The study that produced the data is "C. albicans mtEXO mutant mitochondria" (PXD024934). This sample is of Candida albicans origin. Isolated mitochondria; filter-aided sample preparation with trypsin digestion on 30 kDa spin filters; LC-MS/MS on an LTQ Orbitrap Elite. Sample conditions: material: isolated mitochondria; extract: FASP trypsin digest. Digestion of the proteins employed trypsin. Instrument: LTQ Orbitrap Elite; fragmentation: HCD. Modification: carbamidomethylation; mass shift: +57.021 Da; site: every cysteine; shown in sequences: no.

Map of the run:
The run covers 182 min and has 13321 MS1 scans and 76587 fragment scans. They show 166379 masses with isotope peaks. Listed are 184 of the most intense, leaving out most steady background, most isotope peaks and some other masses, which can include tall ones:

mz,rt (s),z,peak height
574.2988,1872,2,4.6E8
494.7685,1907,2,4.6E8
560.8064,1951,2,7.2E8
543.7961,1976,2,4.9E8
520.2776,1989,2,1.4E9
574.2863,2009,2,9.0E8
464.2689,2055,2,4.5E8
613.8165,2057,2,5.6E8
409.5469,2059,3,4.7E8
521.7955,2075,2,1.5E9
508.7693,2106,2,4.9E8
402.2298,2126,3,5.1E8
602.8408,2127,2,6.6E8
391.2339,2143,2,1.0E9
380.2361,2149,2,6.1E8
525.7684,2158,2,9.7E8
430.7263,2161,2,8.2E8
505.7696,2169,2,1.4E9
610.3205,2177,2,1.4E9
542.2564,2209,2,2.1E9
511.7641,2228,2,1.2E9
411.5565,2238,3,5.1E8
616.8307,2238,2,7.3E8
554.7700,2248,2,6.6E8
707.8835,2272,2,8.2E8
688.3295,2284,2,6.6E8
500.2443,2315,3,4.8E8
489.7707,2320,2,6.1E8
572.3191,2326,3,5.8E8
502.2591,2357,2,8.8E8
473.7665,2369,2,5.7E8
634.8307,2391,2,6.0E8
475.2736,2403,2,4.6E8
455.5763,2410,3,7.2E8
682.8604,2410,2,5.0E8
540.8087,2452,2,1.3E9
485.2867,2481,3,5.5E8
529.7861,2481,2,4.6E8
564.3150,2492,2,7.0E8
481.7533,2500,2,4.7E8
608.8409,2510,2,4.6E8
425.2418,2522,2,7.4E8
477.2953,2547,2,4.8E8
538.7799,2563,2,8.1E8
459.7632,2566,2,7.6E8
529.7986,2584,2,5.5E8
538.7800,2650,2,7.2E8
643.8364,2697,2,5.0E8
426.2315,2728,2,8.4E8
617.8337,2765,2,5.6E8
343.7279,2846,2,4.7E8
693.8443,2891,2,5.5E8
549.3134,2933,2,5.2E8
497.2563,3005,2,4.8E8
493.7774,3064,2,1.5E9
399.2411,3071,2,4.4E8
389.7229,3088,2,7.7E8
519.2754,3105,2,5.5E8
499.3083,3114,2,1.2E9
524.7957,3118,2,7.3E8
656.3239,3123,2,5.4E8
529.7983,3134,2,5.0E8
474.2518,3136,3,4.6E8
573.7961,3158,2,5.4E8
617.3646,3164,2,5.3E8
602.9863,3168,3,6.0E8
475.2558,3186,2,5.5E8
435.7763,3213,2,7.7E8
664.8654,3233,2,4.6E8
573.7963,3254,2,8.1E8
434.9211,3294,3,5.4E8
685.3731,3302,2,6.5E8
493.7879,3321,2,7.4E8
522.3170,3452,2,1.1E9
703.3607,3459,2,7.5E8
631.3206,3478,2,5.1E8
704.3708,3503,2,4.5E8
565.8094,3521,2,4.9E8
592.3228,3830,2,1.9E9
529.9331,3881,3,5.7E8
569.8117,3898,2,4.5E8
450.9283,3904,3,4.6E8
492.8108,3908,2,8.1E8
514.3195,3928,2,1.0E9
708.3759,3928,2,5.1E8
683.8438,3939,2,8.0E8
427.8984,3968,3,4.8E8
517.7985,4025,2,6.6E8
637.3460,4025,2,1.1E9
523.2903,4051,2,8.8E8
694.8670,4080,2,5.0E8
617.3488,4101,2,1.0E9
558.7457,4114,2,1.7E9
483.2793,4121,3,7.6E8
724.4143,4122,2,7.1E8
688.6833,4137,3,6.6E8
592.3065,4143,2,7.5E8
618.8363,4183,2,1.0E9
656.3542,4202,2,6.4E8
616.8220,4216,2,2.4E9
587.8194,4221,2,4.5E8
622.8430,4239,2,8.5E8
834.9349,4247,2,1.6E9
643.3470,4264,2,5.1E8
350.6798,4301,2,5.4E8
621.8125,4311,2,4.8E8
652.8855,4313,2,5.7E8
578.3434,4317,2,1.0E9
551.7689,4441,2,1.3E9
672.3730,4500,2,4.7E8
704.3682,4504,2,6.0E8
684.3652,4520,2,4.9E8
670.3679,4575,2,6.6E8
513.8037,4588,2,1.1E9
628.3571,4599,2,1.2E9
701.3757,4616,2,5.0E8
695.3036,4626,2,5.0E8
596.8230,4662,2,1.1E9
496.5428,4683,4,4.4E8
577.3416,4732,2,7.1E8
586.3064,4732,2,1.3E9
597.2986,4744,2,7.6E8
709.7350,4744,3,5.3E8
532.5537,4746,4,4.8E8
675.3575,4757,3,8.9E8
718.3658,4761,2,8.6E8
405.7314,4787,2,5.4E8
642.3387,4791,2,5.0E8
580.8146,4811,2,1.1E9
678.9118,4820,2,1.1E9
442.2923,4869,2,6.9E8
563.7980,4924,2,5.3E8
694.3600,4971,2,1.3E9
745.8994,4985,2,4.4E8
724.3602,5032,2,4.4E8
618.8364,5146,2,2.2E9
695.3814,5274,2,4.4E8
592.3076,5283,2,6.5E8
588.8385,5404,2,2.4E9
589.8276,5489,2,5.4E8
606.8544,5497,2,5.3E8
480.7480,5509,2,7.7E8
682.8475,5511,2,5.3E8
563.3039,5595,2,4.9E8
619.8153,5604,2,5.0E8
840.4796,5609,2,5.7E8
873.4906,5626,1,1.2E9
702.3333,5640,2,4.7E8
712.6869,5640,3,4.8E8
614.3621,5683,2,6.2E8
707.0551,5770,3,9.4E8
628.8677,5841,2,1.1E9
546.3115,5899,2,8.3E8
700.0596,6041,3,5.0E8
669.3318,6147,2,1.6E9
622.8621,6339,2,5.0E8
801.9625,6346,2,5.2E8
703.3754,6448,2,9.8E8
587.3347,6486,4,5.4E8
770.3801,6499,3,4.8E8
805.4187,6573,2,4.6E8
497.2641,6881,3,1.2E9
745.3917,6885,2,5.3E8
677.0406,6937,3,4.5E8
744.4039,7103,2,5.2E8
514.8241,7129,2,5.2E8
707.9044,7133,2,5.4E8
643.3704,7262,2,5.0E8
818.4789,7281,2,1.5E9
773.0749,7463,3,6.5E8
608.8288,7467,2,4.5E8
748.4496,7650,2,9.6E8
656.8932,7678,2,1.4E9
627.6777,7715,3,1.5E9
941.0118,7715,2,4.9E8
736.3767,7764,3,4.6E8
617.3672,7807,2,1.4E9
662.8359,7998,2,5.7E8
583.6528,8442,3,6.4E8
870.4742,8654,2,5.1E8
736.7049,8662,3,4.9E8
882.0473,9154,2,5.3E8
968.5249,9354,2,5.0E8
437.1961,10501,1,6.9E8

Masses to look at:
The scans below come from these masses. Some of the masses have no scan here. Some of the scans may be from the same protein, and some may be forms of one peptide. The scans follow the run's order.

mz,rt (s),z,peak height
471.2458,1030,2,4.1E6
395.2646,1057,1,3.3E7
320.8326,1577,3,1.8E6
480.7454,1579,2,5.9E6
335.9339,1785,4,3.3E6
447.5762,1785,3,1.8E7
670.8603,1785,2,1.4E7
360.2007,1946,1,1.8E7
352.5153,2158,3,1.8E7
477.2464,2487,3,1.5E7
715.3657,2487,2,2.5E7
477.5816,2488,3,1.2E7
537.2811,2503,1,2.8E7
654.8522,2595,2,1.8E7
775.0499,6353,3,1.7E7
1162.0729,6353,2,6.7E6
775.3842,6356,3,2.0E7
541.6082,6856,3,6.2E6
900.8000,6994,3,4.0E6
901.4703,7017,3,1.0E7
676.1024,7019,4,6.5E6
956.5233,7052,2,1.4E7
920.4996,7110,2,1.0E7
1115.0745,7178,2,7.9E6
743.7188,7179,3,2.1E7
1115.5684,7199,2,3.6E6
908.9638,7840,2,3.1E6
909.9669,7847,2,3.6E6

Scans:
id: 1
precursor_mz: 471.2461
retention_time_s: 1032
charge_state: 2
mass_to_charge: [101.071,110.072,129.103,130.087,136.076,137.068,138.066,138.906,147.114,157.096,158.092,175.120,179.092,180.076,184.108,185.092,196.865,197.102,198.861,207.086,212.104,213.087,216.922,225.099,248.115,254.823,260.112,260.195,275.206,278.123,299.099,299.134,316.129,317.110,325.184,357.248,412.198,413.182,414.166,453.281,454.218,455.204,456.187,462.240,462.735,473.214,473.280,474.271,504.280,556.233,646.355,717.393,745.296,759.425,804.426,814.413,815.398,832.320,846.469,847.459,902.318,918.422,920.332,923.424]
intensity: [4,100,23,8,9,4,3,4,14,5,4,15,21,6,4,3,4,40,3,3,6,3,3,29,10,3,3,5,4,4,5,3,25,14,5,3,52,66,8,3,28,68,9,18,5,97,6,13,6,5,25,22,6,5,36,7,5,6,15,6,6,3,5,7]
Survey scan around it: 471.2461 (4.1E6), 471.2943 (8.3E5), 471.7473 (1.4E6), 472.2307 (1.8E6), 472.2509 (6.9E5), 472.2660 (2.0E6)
Proposed peptides:
- HSAPTSSVR | 99%
From: Coatomer subunit alpha (CAALFM_C301720CA, A0A1D8PJB0)
What each peak is: immonium H (110.07), y1-NH3 (158.09), y1 (175.12), a2 (197.10), b2-H2O (207.09), b2 (225.10), b3-H2O (278.12), parent-H2O^2 (462.24), parent-NH3^2 (462.74), y6 (646.36), y7 (717.39), y8 (804.43)

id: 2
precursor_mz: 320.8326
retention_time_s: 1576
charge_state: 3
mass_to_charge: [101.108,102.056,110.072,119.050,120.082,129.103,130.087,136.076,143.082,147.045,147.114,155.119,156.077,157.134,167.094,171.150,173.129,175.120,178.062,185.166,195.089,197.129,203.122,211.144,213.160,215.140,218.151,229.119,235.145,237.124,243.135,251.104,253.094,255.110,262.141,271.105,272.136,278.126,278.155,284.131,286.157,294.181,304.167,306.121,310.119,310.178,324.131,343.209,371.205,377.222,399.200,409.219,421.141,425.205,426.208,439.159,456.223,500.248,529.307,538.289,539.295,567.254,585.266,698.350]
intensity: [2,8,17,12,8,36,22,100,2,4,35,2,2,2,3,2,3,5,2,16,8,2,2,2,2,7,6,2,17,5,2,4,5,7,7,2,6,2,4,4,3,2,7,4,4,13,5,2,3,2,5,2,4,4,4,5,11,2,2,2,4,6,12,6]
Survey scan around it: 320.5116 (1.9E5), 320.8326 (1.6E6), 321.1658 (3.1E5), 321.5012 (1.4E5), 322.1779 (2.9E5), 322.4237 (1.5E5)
Proposed peptides:
- YVLEGHDK | 99%
From: Coatomer subunit alpha (CAALFM_C301720CA, A0A1D8PJB0)
What each peak is: immonium K (101.11), immonium E (102.06), immonium H (110.07), y1-H2O (129.10), y1-NH3 (130.09), immonium Y (136.08), y1 (147.11), internal GH-CO (167.09), internal VL-CO (185.17), internal GH (195.09), internal VL (213.16), internal LE-CO (215.14), a2 (235.15), internal LE (243.14), internal HD (253.09), y2 (262.14), y5-H2O^2 (284.13), internal EGH-H2O (306.12), internal GHD (310.12), internal EGH (324.13), y3 (399.20), internal EGHD (439.16), y4 (456.22), y5-H2O (567.25), y5 (585.27), y6 (698.35)

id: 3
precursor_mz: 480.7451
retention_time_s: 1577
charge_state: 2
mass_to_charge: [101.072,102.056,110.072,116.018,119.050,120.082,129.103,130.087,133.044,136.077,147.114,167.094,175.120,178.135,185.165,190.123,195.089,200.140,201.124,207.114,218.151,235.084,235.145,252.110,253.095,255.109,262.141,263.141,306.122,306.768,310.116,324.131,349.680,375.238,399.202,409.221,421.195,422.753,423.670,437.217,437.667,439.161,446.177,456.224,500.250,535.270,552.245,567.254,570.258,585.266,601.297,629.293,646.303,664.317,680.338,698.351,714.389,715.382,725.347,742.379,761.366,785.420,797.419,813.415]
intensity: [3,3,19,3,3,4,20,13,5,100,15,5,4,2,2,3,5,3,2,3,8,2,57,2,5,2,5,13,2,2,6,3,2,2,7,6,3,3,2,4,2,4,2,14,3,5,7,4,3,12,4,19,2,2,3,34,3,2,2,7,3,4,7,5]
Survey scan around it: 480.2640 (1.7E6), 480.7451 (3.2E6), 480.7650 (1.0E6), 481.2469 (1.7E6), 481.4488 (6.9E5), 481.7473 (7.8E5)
Same neutral mass as scan 2, in a different charge state and at about the same time. Shared peaks include scan 2's y1, y2, y3, y4, y5 and y6.
Proposed peptides:
- YVLEGHDK | 99%
From: Coatomer subunit alpha (CAALFM_C301720CA, A0A1D8PJB0)
What each peak is: immonium E (102.06), immonium H (110.07), y1-H2O (129.10), y1-NH3 (130.09), immonium Y (136.08), y1 (147.11), internal GH-CO (167.09), internal GH (195.09), a2 (235.15), internal HD (253.10), y2 (262.14), b2 (263.14), internal EGH-H2O (306.12), internal GHD (310.12), internal EGH (324.13), y6^2 (349.68), y3 (399.20), internal LEGH (437.22), internal EGHD (439.16), y4 (456.22), y5-H2O (567.25), y5 (585.27), y6-H2O (680.34), y6 (698.35), y7 (797.42)
Probable second peptide in the scan: NHHHMGCQCPECSLR/4 at m/z 481.45, with y1 (175.12), b2 (252.11), y3 (375.24), y4 (535.27), y5 (664.32), y6 (761.37)

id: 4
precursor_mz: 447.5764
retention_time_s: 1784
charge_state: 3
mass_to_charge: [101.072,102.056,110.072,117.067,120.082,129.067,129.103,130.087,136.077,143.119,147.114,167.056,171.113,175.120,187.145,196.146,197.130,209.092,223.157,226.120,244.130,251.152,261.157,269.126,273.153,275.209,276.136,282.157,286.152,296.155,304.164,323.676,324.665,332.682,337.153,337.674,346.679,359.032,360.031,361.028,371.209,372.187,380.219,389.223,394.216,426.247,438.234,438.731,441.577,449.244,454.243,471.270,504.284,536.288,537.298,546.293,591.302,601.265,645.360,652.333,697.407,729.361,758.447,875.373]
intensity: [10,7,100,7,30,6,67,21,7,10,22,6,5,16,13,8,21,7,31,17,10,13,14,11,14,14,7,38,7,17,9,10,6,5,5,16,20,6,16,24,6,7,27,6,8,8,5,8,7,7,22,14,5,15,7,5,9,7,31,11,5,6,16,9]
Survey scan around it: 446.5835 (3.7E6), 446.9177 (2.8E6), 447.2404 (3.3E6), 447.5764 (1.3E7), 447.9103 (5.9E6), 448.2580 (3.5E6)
Proposed peptides:
- ERPAHTIFQNK | 99%
From: Coatomer subunit alpha (CAALFM_C301720CA, A0A1D8PJB0)
What each peak is: immonium Q (101.07), a1 (102.06), immonium H (110.07), immonium F (120.08), y1-H2O (129.10), y1-NH3 (130.09), y1 (147.11), y2-NH3 (244.13), y2 (261.16), b2-NH3 (269.13), b2 (286.15), b5^2 (296.16), b6-H2O^2 (337.67), b6^2 (346.68), y3-NH3 (372.19), internal IFQ (389.22), b7-H2O^2 (394.22), a4 (426.25), parent-H2O^3 (441.58), b4 (454.24), y4 (536.29), b5 (591.30)

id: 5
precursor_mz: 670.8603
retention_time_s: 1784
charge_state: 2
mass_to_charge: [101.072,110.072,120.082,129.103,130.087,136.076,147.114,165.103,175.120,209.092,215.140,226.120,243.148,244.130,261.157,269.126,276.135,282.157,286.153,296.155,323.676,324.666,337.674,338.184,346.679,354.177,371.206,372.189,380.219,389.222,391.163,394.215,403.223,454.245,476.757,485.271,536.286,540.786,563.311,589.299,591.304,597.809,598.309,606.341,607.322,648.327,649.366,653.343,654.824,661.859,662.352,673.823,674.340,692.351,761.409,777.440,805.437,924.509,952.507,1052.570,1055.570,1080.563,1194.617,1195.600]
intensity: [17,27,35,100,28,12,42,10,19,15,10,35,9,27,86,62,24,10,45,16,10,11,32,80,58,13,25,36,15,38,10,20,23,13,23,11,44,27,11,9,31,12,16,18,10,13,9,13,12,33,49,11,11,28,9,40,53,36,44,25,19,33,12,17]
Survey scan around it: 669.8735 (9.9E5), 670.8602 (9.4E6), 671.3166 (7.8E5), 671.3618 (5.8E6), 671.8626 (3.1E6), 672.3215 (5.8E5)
Same neutral mass as scan 4, in a different charge state and at about the same time. Recurring here: scan 4's b2, b4, b5, b5^2, b6^2, y1, y2 and y4.
Proposed peptides:
- ERPAHTIFQNK | 99%
From: Coatomer subunit alpha (CAALFM_C301720CA, A0A1D8PJB0)
What each peak is: immonium Q (101.07), immonium H (110.07), immonium F (120.08), y1-H2O (129.10), y1-NH3 (130.09), y1 (147.11), internal TI (215.14), y2-H2O (243.15), y2-NH3 (244.13), y2 (261.16), b2-NH3 (269.13), internal FQ (276.14), b2 (286.15), b5^2 (296.16), b6-H2O^2 (337.67), b6^2 (346.68), y3-H2O (371.21), y3-NH3 (372.19), internal IFQ (389.22), b7-H2O^2 (394.22), b7^2 (403.22), b4 (454.25), b8^2 (476.76), y4 (536.29), b9^2 (540.79), a5 (563.31), b10-NH3^2 (589.30), b5 (591.30), b10^2 (597.81), b10^2 isotope (598.31), y10^2 (606.34), y5 (649.37), parent-H2O^2 (661.86), parent-NH3^2 (662.35), b6-H2O (674.34), b6 (692.35), a7 (777.44), b7 (805.44), a8 (924.51), b8 (952.51), a9 (1052.57), y9 (1055.57), b9 (1080.56), b10 (1194.62)

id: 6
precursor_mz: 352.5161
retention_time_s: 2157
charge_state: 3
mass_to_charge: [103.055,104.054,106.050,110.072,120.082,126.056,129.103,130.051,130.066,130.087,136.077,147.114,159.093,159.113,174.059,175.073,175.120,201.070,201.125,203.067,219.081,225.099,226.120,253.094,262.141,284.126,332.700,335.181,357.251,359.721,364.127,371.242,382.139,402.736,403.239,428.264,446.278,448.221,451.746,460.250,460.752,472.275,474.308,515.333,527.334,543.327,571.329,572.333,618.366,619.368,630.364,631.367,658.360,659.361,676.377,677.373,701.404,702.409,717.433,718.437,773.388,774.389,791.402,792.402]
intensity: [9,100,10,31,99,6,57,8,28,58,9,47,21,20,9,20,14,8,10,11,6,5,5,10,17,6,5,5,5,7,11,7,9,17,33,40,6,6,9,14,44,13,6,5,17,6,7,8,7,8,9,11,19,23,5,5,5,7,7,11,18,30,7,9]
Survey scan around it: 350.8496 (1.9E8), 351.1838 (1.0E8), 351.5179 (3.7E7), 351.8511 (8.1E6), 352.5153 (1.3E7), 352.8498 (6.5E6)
Proposed peptides:
- FEDHVGPVR | 99%
From: Coatomer subunit alpha (CAALFM_C301720CA, A0A1D8PJB0)
What each peak is: immonium H (110.07), immonium F (120.08), y1 (175.12), y6^2 (332.70), y3 (371.24), y4 (428.26), y5 (527.33)

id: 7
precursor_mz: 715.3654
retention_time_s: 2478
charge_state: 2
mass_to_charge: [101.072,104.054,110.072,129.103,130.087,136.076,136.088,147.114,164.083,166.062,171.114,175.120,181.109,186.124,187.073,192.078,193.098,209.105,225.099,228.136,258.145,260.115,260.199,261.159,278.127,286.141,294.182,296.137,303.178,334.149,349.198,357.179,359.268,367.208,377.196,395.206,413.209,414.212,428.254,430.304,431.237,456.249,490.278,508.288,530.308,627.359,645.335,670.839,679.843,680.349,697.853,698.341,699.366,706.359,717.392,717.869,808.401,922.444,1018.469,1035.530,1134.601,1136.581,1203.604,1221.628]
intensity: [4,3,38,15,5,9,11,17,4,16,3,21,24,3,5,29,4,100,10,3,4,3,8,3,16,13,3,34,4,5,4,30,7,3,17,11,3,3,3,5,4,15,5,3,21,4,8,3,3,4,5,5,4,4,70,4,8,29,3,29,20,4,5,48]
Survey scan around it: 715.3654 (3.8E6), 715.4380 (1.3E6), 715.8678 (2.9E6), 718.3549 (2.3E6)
Proposed peptides:
- AHSVINYDVQQR | 99%
From: Coatomer subunit alpha (CAALFM_C301720CA, A0A1D8PJB0)
What each peak is: immonium Q (101.07), immonium H (110.07), immonium Y (136.08), y1 (175.12), a2 (181.11), b2 (209.11), internal HS (225.10), internal IN (228.14), b3-H2O (278.13), b3 (296.14), y2 (303.18), a4 (367.21), b4-H2O (377.20), b4 (395.21), y3-NH3 (414.21), y3 (431.24), b5-H2O (490.28), b5 (508.29), y4 (530.31), y5 (645.34), y11-H2O^2 (670.84), y11^2 (679.84), y11^2 isotope (680.35), parent-H2O^2 (706.36), y6 (808.40), y7 (922.44), y8 (1035.53), y9 (1134.60), y10 (1221.63)

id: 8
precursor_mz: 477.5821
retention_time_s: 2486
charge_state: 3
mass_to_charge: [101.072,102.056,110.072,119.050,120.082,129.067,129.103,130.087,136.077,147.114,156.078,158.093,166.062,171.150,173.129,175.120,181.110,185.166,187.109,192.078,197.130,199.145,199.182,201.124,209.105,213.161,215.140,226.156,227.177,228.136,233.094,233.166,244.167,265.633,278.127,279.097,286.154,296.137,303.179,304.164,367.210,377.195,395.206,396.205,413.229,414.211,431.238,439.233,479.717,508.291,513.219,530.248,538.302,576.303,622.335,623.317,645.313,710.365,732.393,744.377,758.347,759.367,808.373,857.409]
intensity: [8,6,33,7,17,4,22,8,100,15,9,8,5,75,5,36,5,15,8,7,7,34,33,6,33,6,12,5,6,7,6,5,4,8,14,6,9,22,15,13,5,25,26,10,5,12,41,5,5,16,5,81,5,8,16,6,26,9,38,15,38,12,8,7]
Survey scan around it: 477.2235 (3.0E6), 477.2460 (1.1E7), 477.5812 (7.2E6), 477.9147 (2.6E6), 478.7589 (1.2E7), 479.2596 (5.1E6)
Proposed peptides:
- AHSVINYDVQQR with an M+1 precursor | 99%
From: Coatomer subunit alpha (CAALFM_C301720CA, A0A1D8PJB0)
What each peak is: immonium Q (101.07), immonium H (110.07), immonium Y (136.08), y1-NH3 (158.09), y1 (175.12), a2 (181.11), b2 (209.11), b3-H2O (278.13), y2-NH3 (286.15), b3 (296.14), y2 (303.18), a4 (367.21), b4-H2O (377.20), b4 (395.21), y3-H2O (413.23), y3-NH3 (414.21), y3 (431.24), b5 (508.29), b6 (622.34)

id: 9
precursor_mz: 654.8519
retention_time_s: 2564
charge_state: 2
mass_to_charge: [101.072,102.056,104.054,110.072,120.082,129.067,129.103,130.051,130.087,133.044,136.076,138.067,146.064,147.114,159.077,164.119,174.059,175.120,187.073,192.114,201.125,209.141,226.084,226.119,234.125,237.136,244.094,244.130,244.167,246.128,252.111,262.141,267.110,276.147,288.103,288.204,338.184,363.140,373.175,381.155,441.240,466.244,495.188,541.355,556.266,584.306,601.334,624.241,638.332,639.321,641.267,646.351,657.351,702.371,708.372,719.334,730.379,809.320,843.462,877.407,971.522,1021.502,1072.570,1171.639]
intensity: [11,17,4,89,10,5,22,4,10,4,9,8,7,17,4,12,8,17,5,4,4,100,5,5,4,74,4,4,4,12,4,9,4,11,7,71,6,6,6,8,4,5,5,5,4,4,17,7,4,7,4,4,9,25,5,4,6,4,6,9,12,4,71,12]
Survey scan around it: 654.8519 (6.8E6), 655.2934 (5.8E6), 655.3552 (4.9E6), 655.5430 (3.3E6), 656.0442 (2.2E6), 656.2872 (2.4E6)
Proposed peptides:
- HVTGAIEPTDIR | 99%
From: Coatomer subunit alpha (CAALFM_C301720CA, A0A1D8PJB0)
What each peak is: internal GA-CO (101.07), immonium E (102.06), immonium H (110.07), internal GA (129.07), internal TG (159.08), y1 (175.12), internal VT (201.13), a2 (209.14), b2 (237.14), y2 (288.20), b3 (338.18), internal IEPT (441.24), b5 (466.24), y5-NH3 (584.31), y5 (601.33), b7 (708.37), y6 (730.38), y7 (843.46), y9 (971.52), b10 (1021.50), y10 (1072.57), y11 (1171.64)

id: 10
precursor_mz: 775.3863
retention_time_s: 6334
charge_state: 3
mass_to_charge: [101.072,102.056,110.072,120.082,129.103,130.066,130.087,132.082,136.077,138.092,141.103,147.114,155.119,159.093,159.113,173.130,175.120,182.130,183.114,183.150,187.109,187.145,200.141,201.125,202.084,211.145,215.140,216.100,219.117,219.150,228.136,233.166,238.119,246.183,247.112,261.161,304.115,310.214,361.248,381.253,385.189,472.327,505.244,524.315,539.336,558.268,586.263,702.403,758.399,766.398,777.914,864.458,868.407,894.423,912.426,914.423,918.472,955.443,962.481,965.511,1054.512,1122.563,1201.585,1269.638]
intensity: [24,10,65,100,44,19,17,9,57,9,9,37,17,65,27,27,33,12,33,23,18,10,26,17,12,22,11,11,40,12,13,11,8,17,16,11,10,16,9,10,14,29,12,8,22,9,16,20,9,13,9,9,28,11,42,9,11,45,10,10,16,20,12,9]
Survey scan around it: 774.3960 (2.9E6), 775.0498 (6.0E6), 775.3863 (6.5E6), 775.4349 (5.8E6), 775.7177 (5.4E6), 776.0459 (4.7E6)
Proposed peptides:
- SVDFHPTQPLFVSGGDDYTIK with an M+1 precursor | 99%
From: Coatomer subunit alpha (CAALFM_C301720CA, A0A1D8PJB0)
What each peak is: immonium Q (101.07), immonium H (110.07), immonium F (120.08), y1-H2O (129.10), y1-NH3 (130.09), immonium Y (136.08), y1 (147.11), a2 (159.11), internal PL-CO (183.15), b2 (187.11), internal TI-CO (187.15), internal SGG (202.08), internal PL (211.15), internal TI (215.14), internal LF-CO (233.17), internal LF (261.16), y3 (361.25), b9^2 (505.24), y4 (524.32), a5 (558.27), b5 (586.26), y8 (868.41), b8-H2O (894.42), b8 (912.43), y9 (955.44), y10 (1054.51), b10 (1122.56), y11 (1201.59), b11 (1269.64)

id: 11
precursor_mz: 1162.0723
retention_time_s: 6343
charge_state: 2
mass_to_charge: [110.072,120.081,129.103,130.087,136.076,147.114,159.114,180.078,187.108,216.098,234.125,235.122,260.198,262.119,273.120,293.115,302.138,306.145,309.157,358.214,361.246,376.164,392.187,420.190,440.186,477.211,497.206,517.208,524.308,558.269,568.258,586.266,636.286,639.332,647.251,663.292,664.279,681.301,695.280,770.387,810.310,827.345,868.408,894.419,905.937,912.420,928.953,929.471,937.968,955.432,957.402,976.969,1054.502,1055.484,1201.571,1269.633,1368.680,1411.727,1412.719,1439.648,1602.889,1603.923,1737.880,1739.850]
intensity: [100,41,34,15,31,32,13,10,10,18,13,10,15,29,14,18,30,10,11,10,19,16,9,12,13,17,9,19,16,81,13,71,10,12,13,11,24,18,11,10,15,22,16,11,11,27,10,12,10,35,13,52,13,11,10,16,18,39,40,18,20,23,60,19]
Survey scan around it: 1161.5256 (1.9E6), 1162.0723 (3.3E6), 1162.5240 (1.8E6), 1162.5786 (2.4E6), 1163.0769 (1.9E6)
Proposed peptides:
- SVDFHPTQPLFVSGGDDYTIK | 99%
From: Coatomer subunit alpha (CAALFM_C301720CA, A0A1D8PJB0)
What each peak is: immonium H (110.07), immonium F (120.08), y1-H2O (129.10), y1-NH3 (130.09), immonium Y (136.08), y1 (147.11), a2 (159.11), b2 (187.11), internal HP (235.12), y2 (260.20), b3 (302.14), internal PLF (358.21), y3 (361.25), y4 (524.31), a5 (558.27), b5-H2O (568.26), b5 (586.27), y5 (639.33), y14^2 (770.39), y8 (868.41), b8-H2O (894.42), b8 (912.42), y17-H2O^2 (928.95), y17-NH3^2 (929.47), y17^2 (937.97), y9 (955.43), y10 (1054.50), y11 (1201.57), b11 (1269.63), b12 (1368.68), y13 (1411.73), y13 isotope (1412.72), y16 (1737.88)

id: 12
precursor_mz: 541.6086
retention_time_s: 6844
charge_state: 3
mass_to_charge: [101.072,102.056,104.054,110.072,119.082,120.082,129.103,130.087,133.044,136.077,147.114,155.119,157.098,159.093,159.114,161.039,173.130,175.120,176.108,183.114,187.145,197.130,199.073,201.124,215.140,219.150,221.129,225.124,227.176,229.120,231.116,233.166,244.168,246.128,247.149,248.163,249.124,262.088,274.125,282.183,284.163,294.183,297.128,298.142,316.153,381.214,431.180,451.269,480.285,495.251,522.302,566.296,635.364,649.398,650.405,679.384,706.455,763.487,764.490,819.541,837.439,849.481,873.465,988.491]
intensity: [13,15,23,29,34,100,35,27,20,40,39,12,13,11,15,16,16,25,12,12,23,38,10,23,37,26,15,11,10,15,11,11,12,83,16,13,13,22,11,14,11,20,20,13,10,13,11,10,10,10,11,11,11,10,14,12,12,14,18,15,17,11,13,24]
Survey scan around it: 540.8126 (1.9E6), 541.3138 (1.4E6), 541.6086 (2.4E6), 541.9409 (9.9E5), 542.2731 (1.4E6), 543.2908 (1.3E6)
Proposed peptides:
- CIFTLN[Deamidated]GHLDYIR | 85%
From: Coatomer subunit alpha (CAALFM_C301720CA, A0A1D8PJB0)
What each peak is: immonium H (110.07), immonium F (120.08), a1 (133.04), immonium Y (136.08), y1 (175.12), a2 (246.13), b2 (274.13), y3 (451.27), y4 (566.30), y5 (679.38), y7 (873.47), y8 (988.49)

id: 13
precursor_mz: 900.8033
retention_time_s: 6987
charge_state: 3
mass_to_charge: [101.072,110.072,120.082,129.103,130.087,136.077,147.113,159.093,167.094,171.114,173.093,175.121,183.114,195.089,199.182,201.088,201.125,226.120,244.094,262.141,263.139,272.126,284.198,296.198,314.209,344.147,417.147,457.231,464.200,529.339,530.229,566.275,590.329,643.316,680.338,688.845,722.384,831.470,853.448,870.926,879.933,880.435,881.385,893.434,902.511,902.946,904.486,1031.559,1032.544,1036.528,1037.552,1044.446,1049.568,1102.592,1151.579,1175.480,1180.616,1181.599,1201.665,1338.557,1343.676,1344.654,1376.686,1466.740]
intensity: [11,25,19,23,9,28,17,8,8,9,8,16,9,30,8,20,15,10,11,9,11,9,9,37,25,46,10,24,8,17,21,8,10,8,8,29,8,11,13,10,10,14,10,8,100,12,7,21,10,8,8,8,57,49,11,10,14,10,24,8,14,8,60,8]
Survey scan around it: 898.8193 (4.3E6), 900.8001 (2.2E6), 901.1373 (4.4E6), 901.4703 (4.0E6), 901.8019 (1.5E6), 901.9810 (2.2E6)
Proposed peptides:
- GHTGNVLSAIFHPHQDLILSVSDDK | 90%
From: Coatomer subunit alpha (CAALFM_C301720CA, A0A1D8PJB0)
What each peak is: immonium Q (101.07), immonium H (110.07), immonium F (120.08), y1-H2O (129.10), y1-NH3 (130.09), y1 (147.11), a2 (167.09), b2 (195.09), y2 (262.14), y4 (464.20), b6 (566.28), y13 (1466.74)

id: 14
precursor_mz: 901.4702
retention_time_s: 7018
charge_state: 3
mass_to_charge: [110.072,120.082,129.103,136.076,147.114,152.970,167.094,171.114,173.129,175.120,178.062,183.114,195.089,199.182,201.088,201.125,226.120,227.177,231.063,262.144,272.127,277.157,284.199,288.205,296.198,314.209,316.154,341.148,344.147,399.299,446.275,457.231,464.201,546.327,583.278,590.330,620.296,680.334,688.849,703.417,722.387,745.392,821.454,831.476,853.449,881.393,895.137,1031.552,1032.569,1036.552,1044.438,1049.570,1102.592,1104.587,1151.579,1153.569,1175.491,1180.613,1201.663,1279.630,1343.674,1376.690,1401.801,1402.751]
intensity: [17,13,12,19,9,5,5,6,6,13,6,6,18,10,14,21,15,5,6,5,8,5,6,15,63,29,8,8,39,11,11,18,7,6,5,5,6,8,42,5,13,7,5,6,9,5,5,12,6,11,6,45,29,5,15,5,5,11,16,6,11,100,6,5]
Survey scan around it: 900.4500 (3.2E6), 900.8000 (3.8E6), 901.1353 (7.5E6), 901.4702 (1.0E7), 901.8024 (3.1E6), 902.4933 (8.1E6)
Proposed peptides:
- GHTGNVLSAIFHPHQDLILSVSDDK with an M+2 precursor | 45%
- GHTGN[Deamidated]VLSAIFHPHQDLILSVSDDK with an M+1 precursor | 5%
Deamidation and a 13C precursor both add about 1 Da.
From: Coatomer subunit alpha (CAALFM_C301720CA, A0A1D8PJB0), if the peptide is right
What each peak is for the first candidate: immonium H (110.07), immonium F (120.08), y1-H2O (129.10), y1 (147.11), a2 (167.09), b2 (195.09), y2 (262.14), y4 (464.20), y10 (1104.59)

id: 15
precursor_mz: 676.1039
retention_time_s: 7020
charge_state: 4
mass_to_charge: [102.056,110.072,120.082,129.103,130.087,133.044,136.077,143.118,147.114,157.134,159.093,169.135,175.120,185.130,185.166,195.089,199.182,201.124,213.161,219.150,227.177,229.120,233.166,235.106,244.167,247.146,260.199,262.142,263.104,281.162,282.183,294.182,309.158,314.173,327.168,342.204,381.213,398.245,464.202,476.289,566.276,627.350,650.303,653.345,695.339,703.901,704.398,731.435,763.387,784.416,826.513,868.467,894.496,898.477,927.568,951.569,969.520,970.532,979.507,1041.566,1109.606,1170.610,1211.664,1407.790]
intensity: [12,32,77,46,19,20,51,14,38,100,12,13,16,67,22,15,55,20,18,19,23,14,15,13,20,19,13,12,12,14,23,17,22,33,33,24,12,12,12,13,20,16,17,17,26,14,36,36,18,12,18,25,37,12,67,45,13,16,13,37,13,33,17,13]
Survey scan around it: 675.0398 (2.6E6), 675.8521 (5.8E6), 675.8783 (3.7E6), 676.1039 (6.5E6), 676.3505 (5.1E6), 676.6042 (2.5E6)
Proposed peptides:
- GHTGNVLSAIFHPHQDLILSVSDDK with an M+1 precursor | 90%
From: Coatomer subunit alpha (CAALFM_C301720CA, A0A1D8PJB0)
What each peak is: immonium H (110.07), immonium F (120.08), y1-H2O (129.10), y1-NH3 (130.09), y1 (147.11), b2 (195.09), y2 (262.14), y4 (464.20), b6 (566.28), y6 (650.30), y7 (763.39)

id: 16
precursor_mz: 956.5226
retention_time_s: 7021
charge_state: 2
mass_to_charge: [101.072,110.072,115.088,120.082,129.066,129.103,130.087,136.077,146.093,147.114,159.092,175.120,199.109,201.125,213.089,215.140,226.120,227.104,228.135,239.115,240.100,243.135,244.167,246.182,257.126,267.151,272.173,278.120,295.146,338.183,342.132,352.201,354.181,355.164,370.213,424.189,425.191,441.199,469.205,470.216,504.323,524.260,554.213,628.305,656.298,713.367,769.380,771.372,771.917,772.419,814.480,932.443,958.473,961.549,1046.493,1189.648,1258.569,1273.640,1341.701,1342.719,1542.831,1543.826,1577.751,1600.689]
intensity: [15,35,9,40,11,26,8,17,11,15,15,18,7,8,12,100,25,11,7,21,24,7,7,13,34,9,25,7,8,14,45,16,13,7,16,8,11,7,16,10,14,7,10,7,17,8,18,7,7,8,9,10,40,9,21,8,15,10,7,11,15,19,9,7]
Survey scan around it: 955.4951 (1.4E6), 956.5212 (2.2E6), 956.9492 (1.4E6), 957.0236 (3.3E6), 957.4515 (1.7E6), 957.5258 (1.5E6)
Proposed peptides:
- QQLPQQDIFGNINAVVK | 90%
From: Coatomer subunit alpha (CAALFM_C301720CA, A0A1D8PJB0)
What each peak is: a1 (101.07), immonium F (120.08), y1-H2O (129.10), y1-NH3 (130.09), y1 (147.11), b2-H2O (239.12), b2-NH3 (240.10), y2 (246.18), b2 (257.13), b3-H2O (352.20), internal PQQ (354.18), b3 (370.21), internal PQQD (469.21), y14^2 (771.92), y14^2 isotope (772.42), y8 (814.48), y9 (961.55), y11 (1189.65), y14 (1542.83), y14 isotope (1543.83)

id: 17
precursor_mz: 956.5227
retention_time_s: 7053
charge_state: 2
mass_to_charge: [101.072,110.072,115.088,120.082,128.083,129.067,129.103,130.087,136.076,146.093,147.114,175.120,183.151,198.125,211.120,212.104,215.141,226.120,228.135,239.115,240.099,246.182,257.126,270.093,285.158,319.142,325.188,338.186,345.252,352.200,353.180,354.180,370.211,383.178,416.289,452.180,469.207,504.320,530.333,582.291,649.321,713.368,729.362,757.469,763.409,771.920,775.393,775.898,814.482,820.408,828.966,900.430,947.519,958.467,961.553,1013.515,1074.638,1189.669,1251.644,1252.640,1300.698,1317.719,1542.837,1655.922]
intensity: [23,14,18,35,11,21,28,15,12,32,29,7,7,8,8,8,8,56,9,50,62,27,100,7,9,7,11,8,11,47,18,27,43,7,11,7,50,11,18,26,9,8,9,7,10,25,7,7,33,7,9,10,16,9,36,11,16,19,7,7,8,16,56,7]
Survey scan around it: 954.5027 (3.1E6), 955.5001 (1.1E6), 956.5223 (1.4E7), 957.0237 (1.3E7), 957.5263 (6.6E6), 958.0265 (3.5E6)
The same precursor as scan 16. The peaks in common include scan 16's b3, y1, y2, y8, y9, y11, y14 and y14^2.
Proposed peptides:
- QQLPQQDIFGNINAVVK | 99%
From: Coatomer subunit alpha (CAALFM_C301720CA, A0A1D8PJB0)
What each peak is: a1 (101.07), immonium F (120.08), y1-H2O (129.10), y1-NH3 (130.09), y1 (147.11), internal PQ-CO (198.13), internal PQ (226.12), internal NI (228.14), b2-H2O (239.12), b2-NH3 (240.10), y2 (246.18), b2 (257.13), internal GNI (285.16), internal FGN (319.14), y3 (345.25), b3-H2O (352.20), b3-NH3 (353.18), internal PQQ (354.18), b3 (370.21), y4 (416.29), internal PQQD (469.21), y5 (530.33), internal PQQDI (582.29), internal PQQDIF (729.36), y14-NH3^2 (763.41), y14^2 (771.92), y8 (814.48), b7-H2O (820.41), parent-H2O^2 (947.52), y9 (961.55), y10 (1074.64), y11 (1189.67), y12-NH3 (1300.70), y12 (1317.72), y14 (1542.84), y15 (1655.92)

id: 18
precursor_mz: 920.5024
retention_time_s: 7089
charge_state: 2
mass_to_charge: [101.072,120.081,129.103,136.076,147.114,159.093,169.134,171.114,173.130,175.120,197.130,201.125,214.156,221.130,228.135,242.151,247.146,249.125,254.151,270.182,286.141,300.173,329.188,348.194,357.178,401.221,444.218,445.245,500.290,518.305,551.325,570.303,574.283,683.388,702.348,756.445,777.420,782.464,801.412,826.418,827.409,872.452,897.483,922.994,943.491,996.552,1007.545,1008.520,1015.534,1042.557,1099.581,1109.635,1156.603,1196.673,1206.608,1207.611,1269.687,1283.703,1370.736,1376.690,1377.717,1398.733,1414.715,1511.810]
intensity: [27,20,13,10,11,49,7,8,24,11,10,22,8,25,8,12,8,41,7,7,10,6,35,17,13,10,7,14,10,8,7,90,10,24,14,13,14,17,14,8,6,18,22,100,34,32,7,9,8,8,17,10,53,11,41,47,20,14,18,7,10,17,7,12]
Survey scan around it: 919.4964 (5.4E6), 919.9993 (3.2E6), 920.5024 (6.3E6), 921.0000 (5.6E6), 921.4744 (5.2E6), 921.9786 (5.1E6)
Proposed peptides:
- TVQLDSSIVDVLPGSPGR | 99%
From: Coatomer subunit alpha (CAALFM_C301720CA, A0A1D8PJB0)
What each peak is: immonium Q (101.07), a2 (173.13), y1 (175.12), b2 (201.13), b3 (329.19), internal QLD (357.18), y6 (570.30), y7 (683.39), y8 (782.46), y9 (897.48), y10 (996.55), y11 (1109.64), y12 (1196.67), y13 (1283.70), y14 (1398.73), b15 (1511.81)
Probable second peptide in the scan: GDLWTLGGVAAVQESGGPK/2 at m/z 921.48, with y1 (147.11), b3 (286.14), y5 (445.25), y6 (574.28), y7 (702.35), y8 (801.41), y9 (872.45), y10 (943.49), y11 (1042.56), y12 (1099.58), y13 (1156.60), y14 (1269.69), y15 (1370.74)

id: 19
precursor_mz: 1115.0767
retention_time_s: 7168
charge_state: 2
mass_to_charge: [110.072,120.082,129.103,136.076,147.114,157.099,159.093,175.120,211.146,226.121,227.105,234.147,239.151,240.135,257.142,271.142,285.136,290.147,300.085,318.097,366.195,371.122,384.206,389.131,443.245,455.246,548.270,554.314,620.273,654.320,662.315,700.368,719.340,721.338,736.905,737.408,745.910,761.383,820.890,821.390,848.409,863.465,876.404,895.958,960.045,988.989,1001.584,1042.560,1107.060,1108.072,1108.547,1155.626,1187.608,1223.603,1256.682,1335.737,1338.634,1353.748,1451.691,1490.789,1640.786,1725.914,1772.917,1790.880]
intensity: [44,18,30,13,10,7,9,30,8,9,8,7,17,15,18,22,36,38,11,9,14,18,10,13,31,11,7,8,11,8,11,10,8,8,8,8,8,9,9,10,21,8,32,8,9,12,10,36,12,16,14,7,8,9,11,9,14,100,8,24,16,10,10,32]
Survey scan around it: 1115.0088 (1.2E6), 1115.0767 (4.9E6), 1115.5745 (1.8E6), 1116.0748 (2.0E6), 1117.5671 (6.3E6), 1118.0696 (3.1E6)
Proposed peptides:
- GVNYASFHPTLPLIVSAGDDR | 99%
From: Coatomer subunit alpha (CAALFM_C301720CA, A0A1D8PJB0)
What each peak is: immonium H (110.07), immonium F (120.08), a2 (129.10), immonium Y (136.08), b2 (157.10), y1 (175.12), internal LP (211.15), internal FH-CO (257.14), b3 (271.14), internal FH (285.14), y2 (290.15), y6 (620.27), y7 (719.34), b7-H2O (721.34), y14-H2O^2 (736.91), y14-H2O^2 isotope (737.41), y14^2 (745.91), a8 (848.41), b8 (876.40), y10 (1042.56), y11 (1155.63), b11 (1187.61), y12 (1256.68), y13-H2O (1335.74), y13 (1353.75), y14 (1490.79)

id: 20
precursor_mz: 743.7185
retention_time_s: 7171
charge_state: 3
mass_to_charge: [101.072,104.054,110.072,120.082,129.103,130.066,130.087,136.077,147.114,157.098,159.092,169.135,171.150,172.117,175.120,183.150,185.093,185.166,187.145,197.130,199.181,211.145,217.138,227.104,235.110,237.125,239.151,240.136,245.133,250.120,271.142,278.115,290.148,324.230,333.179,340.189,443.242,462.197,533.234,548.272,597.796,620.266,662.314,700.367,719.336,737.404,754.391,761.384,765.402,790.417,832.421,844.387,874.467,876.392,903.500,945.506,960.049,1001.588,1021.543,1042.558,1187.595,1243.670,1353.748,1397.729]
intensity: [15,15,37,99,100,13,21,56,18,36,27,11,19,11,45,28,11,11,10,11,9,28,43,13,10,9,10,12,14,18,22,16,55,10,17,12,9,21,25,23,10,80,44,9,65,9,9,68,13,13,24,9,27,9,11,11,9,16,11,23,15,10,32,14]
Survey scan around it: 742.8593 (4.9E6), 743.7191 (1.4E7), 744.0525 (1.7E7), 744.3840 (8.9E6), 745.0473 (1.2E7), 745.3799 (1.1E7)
Same neutral mass as scan 19, in a different charge state and at about the same time. Shared peaks include that scan's b3, b11, y1, y2, y6, y7, y10 and y13.
Proposed peptides:
- GVNYASFHPTLPLIVSAGDDR | 99%
From: Coatomer subunit alpha (CAALFM_C301720CA, A0A1D8PJB0)
What each peak is: immonium H (110.07), immonium F (120.08), a2 (129.10), immonium Y (136.08), b2 (157.10), y1 (175.12), internal LP-CO (183.15), internal LP (211.15), internal YA (235.11), internal NY-CO (250.12), b3 (271.14), internal NY (278.12), y2 (290.15), internal LPL (324.23), y4 (462.20), y5 (533.23), y6 (620.27), y7 (719.34), y8 (832.42), y9 (945.51), y10 (1042.56), b11 (1187.60), y13 (1353.75), b13 (1397.73)

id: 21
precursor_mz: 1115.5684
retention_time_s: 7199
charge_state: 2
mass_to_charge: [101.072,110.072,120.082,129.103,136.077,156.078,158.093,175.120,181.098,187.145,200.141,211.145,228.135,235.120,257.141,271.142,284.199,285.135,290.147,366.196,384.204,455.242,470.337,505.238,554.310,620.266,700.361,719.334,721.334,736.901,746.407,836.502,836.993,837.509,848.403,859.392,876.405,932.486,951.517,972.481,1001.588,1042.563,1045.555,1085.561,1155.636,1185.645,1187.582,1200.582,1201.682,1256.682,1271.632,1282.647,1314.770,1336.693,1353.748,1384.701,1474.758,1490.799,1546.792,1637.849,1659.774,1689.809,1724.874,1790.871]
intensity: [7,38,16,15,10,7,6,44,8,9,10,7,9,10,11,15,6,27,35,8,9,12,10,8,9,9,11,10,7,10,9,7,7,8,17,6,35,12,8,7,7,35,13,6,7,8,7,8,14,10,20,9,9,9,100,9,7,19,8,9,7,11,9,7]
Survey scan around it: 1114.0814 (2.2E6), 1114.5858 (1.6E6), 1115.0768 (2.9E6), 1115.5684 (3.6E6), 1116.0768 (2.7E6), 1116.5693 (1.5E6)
Proposed peptides:
- GVNYASFHPTLPLIVSAGDDR with an M+1 precursor | 90%
From: Coatomer subunit alpha (CAALFM_C301720CA, A0A1D8PJB0)
What each peak is: immonium H (110.07), immonium F (120.08), a2 (129.10), immonium Y (136.08), y1-NH3 (158.09), y1 (175.12), internal LP (211.15), internal HP (235.12), internal FH-CO (257.14), b3 (271.14), internal FH (285.14), y2 (290.15), b5 (505.24), y6 (620.27), y7 (719.33), b7-H2O (721.33), y14-H2O^2 (736.90), a8 (848.40), b8 (876.41), y10 (1042.56), y11 (1155.64), b11 (1187.58), y12 (1256.68), y13-NH3 (1336.69), y13 (1353.75), y14 (1490.80), y15 (1637.85), y16 (1724.87)

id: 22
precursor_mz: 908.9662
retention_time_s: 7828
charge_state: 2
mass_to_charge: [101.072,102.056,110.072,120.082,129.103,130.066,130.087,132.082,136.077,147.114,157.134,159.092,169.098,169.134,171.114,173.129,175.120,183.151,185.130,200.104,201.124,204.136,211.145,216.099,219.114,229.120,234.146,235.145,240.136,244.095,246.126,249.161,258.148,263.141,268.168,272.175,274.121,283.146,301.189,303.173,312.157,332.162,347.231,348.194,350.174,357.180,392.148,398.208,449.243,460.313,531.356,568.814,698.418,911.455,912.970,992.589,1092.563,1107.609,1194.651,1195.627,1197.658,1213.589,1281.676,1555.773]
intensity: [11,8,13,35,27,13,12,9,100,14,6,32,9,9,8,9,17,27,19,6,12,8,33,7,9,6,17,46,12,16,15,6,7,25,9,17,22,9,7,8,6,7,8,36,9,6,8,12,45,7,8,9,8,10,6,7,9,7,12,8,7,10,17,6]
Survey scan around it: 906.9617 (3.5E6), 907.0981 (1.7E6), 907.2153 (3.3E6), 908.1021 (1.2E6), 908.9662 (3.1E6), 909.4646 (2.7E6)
Proposed peptides:
- YVSWSSN[Deamidated]GQYLALLSK | 98%
From: Coatomer subunit alpha (CAALFM_C301720CA, A0A1D8PJB0)
What each peak is: immonium Q (101.07), y1-H2O (129.10), y1-NH3 (130.09), immonium Y (136.08), y1 (147.11), immonium W (159.09), y2 (234.15), a2 (235.15), b2 (263.14), b3-H2O (332.16), y3 (347.23), internal YLA (348.19), b3 (350.17), y4 (460.31), y5 (531.36), y9 (992.59), y10 (1107.61), y11 (1194.65), y12 (1281.68)

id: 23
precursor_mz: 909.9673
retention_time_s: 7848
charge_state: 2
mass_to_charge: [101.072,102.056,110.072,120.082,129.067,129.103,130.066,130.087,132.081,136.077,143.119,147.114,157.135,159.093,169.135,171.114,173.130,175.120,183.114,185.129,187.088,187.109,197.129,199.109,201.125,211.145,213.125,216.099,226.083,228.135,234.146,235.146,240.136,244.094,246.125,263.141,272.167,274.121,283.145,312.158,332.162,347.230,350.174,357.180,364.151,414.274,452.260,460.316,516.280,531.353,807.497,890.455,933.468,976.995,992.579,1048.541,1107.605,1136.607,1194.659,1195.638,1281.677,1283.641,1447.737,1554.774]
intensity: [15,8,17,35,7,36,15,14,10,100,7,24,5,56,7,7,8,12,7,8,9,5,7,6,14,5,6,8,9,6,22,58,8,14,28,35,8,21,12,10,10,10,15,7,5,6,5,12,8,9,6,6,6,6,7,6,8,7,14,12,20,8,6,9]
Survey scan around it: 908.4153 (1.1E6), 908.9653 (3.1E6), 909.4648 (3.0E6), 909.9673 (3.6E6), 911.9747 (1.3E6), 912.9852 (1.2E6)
Proposed peptides:
- YVSWSSN[Deamidated]GQYLALLSK with an M+2 precursor | 90%
From: Coatomer subunit alpha (CAALFM_C301720CA, A0A1D8PJB0)
What each peak is: immonium Q (101.07), y1-H2O (129.10), y1-NH3 (130.09), immonium Y (136.08), y1 (147.11), internal LA-CO (157.14), immonium W (159.09), internal LS-CO (173.13), internal LS-H2O (183.11), internal LA (185.13), internal VS (187.11), internal LS (201.13), y2 (234.15), a2 (235.15), internal SW-CO (246.13), b2 (263.14), internal SW (274.12), b3-H2O (332.16), y3 (347.23), b3 (350.17), y4 (460.32), y5 (531.35), y7 (807.50), y9 (992.58), y10 (1107.61), y12 (1281.68), y14 (1554.77)

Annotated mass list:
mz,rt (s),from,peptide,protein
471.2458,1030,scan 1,HSAPTSSVR,Coatomer subunit alpha (A0A1D8PJB0)
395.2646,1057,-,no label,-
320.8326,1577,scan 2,YVLEGHDK,Coatomer subunit alpha (A0A1D8PJB0)
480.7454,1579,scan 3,YVLEGHDK,Coatomer subunit alpha (A0A1D8PJB0)
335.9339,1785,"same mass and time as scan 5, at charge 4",ERPAHTIFQNK,Coatomer subunit alpha (A0A1D8PJB0)
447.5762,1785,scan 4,ERPAHTIFQNK,Coatomer subunit alpha (A0A1D8PJB0)
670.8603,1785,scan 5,ERPAHTIFQNK,Coatomer subunit alpha (A0A1D8PJB0)
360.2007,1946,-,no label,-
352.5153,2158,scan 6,FEDHVGPVR,Coatomer subunit alpha (A0A1D8PJB0)
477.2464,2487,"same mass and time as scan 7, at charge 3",AHSVINYDVQQR,Coatomer subunit alpha (A0A1D8PJB0)
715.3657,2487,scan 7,AHSVINYDVQQR,Coatomer subunit alpha (A0A1D8PJB0)
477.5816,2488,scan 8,AHSVINYDVQQR with an M+1 precursor,Coatomer subunit alpha (A0A1D8PJB0)
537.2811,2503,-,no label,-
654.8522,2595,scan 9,HVTGAIEPTDIR,Coatomer subunit alpha (A0A1D8PJB0)
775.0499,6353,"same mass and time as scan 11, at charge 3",SVDFHPTQPLFVSGGDDYTIK,Coatomer subunit alpha (A0A1D8PJB0)
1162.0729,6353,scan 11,SVDFHPTQPLFVSGGDDYTIK,Coatomer subunit alpha (A0A1D8PJB0)
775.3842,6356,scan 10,SVDFHPTQPLFVSGGDDYTIK with an M+1 precursor,Coatomer subunit alpha (A0A1D8PJB0)
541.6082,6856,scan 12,CIFTLN[Deamidated]GHLDYIR,Coatomer subunit alpha (A0A1D8PJB0)
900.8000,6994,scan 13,GHTGNVLSAIFHPHQDLILSVSDDK,Coatomer subunit alpha (A0A1D8PJB0)
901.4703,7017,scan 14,GHTGNVLSAIFHPHQDLILSVSDDK with an M+2 precursor (only a guess),"Coatomer subunit alpha (A0A1D8PJB0), if the peptide is right"
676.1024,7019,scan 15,GHTGNVLSAIFHPHQDLILSVSDDK with an M+1 precursor,Coatomer subunit alpha (A0A1D8PJB0)
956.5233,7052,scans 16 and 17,QQLPQQDIFGNINAVVK,Coatomer subunit alpha (A0A1D8PJB0)
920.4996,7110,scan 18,TVQLDSSIVDVLPGSPGR,Coatomer subunit alpha (A0A1D8PJB0)
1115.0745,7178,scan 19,GVNYASFHPTLPLIVSAGDDR,Coatomer subunit alpha (A0A1D8PJB0)
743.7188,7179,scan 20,GVNYASFHPTLPLIVSAGDDR,Coatomer subunit alpha (A0A1D8PJB0)
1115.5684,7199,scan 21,GVNYASFHPTLPLIVSAGDDR with an M+1 precursor,Coatomer subunit alpha (A0A1D8PJB0)
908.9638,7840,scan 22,YVSWSSN[Deamidated]GQYLALLSK,Coatomer subunit alpha (A0A1D8PJB0)
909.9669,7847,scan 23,YVSWSSN[Deamidated]GQYLALLSK with an M+2 precursor,Coatomer subunit alpha (A0A1D8PJB0)

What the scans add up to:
- Scans 1, 2, 3, 4, 5, 6, 7, 8, 9, 10, 11, 12, 13, 15, 16, 17, 18, 19, 20, 21, 22 and 23: 13 peptides of Coatomer subunit alpha (CAALFM_C301720CA, A0A1D8PJB0). These scans cover residues 49-78, 87-99, 173-181, 190-235, 255-279, 330-340, 409-420, 457-474, 480-491 and 504-519 of its 1221 residues. Scan 14 may belong here too.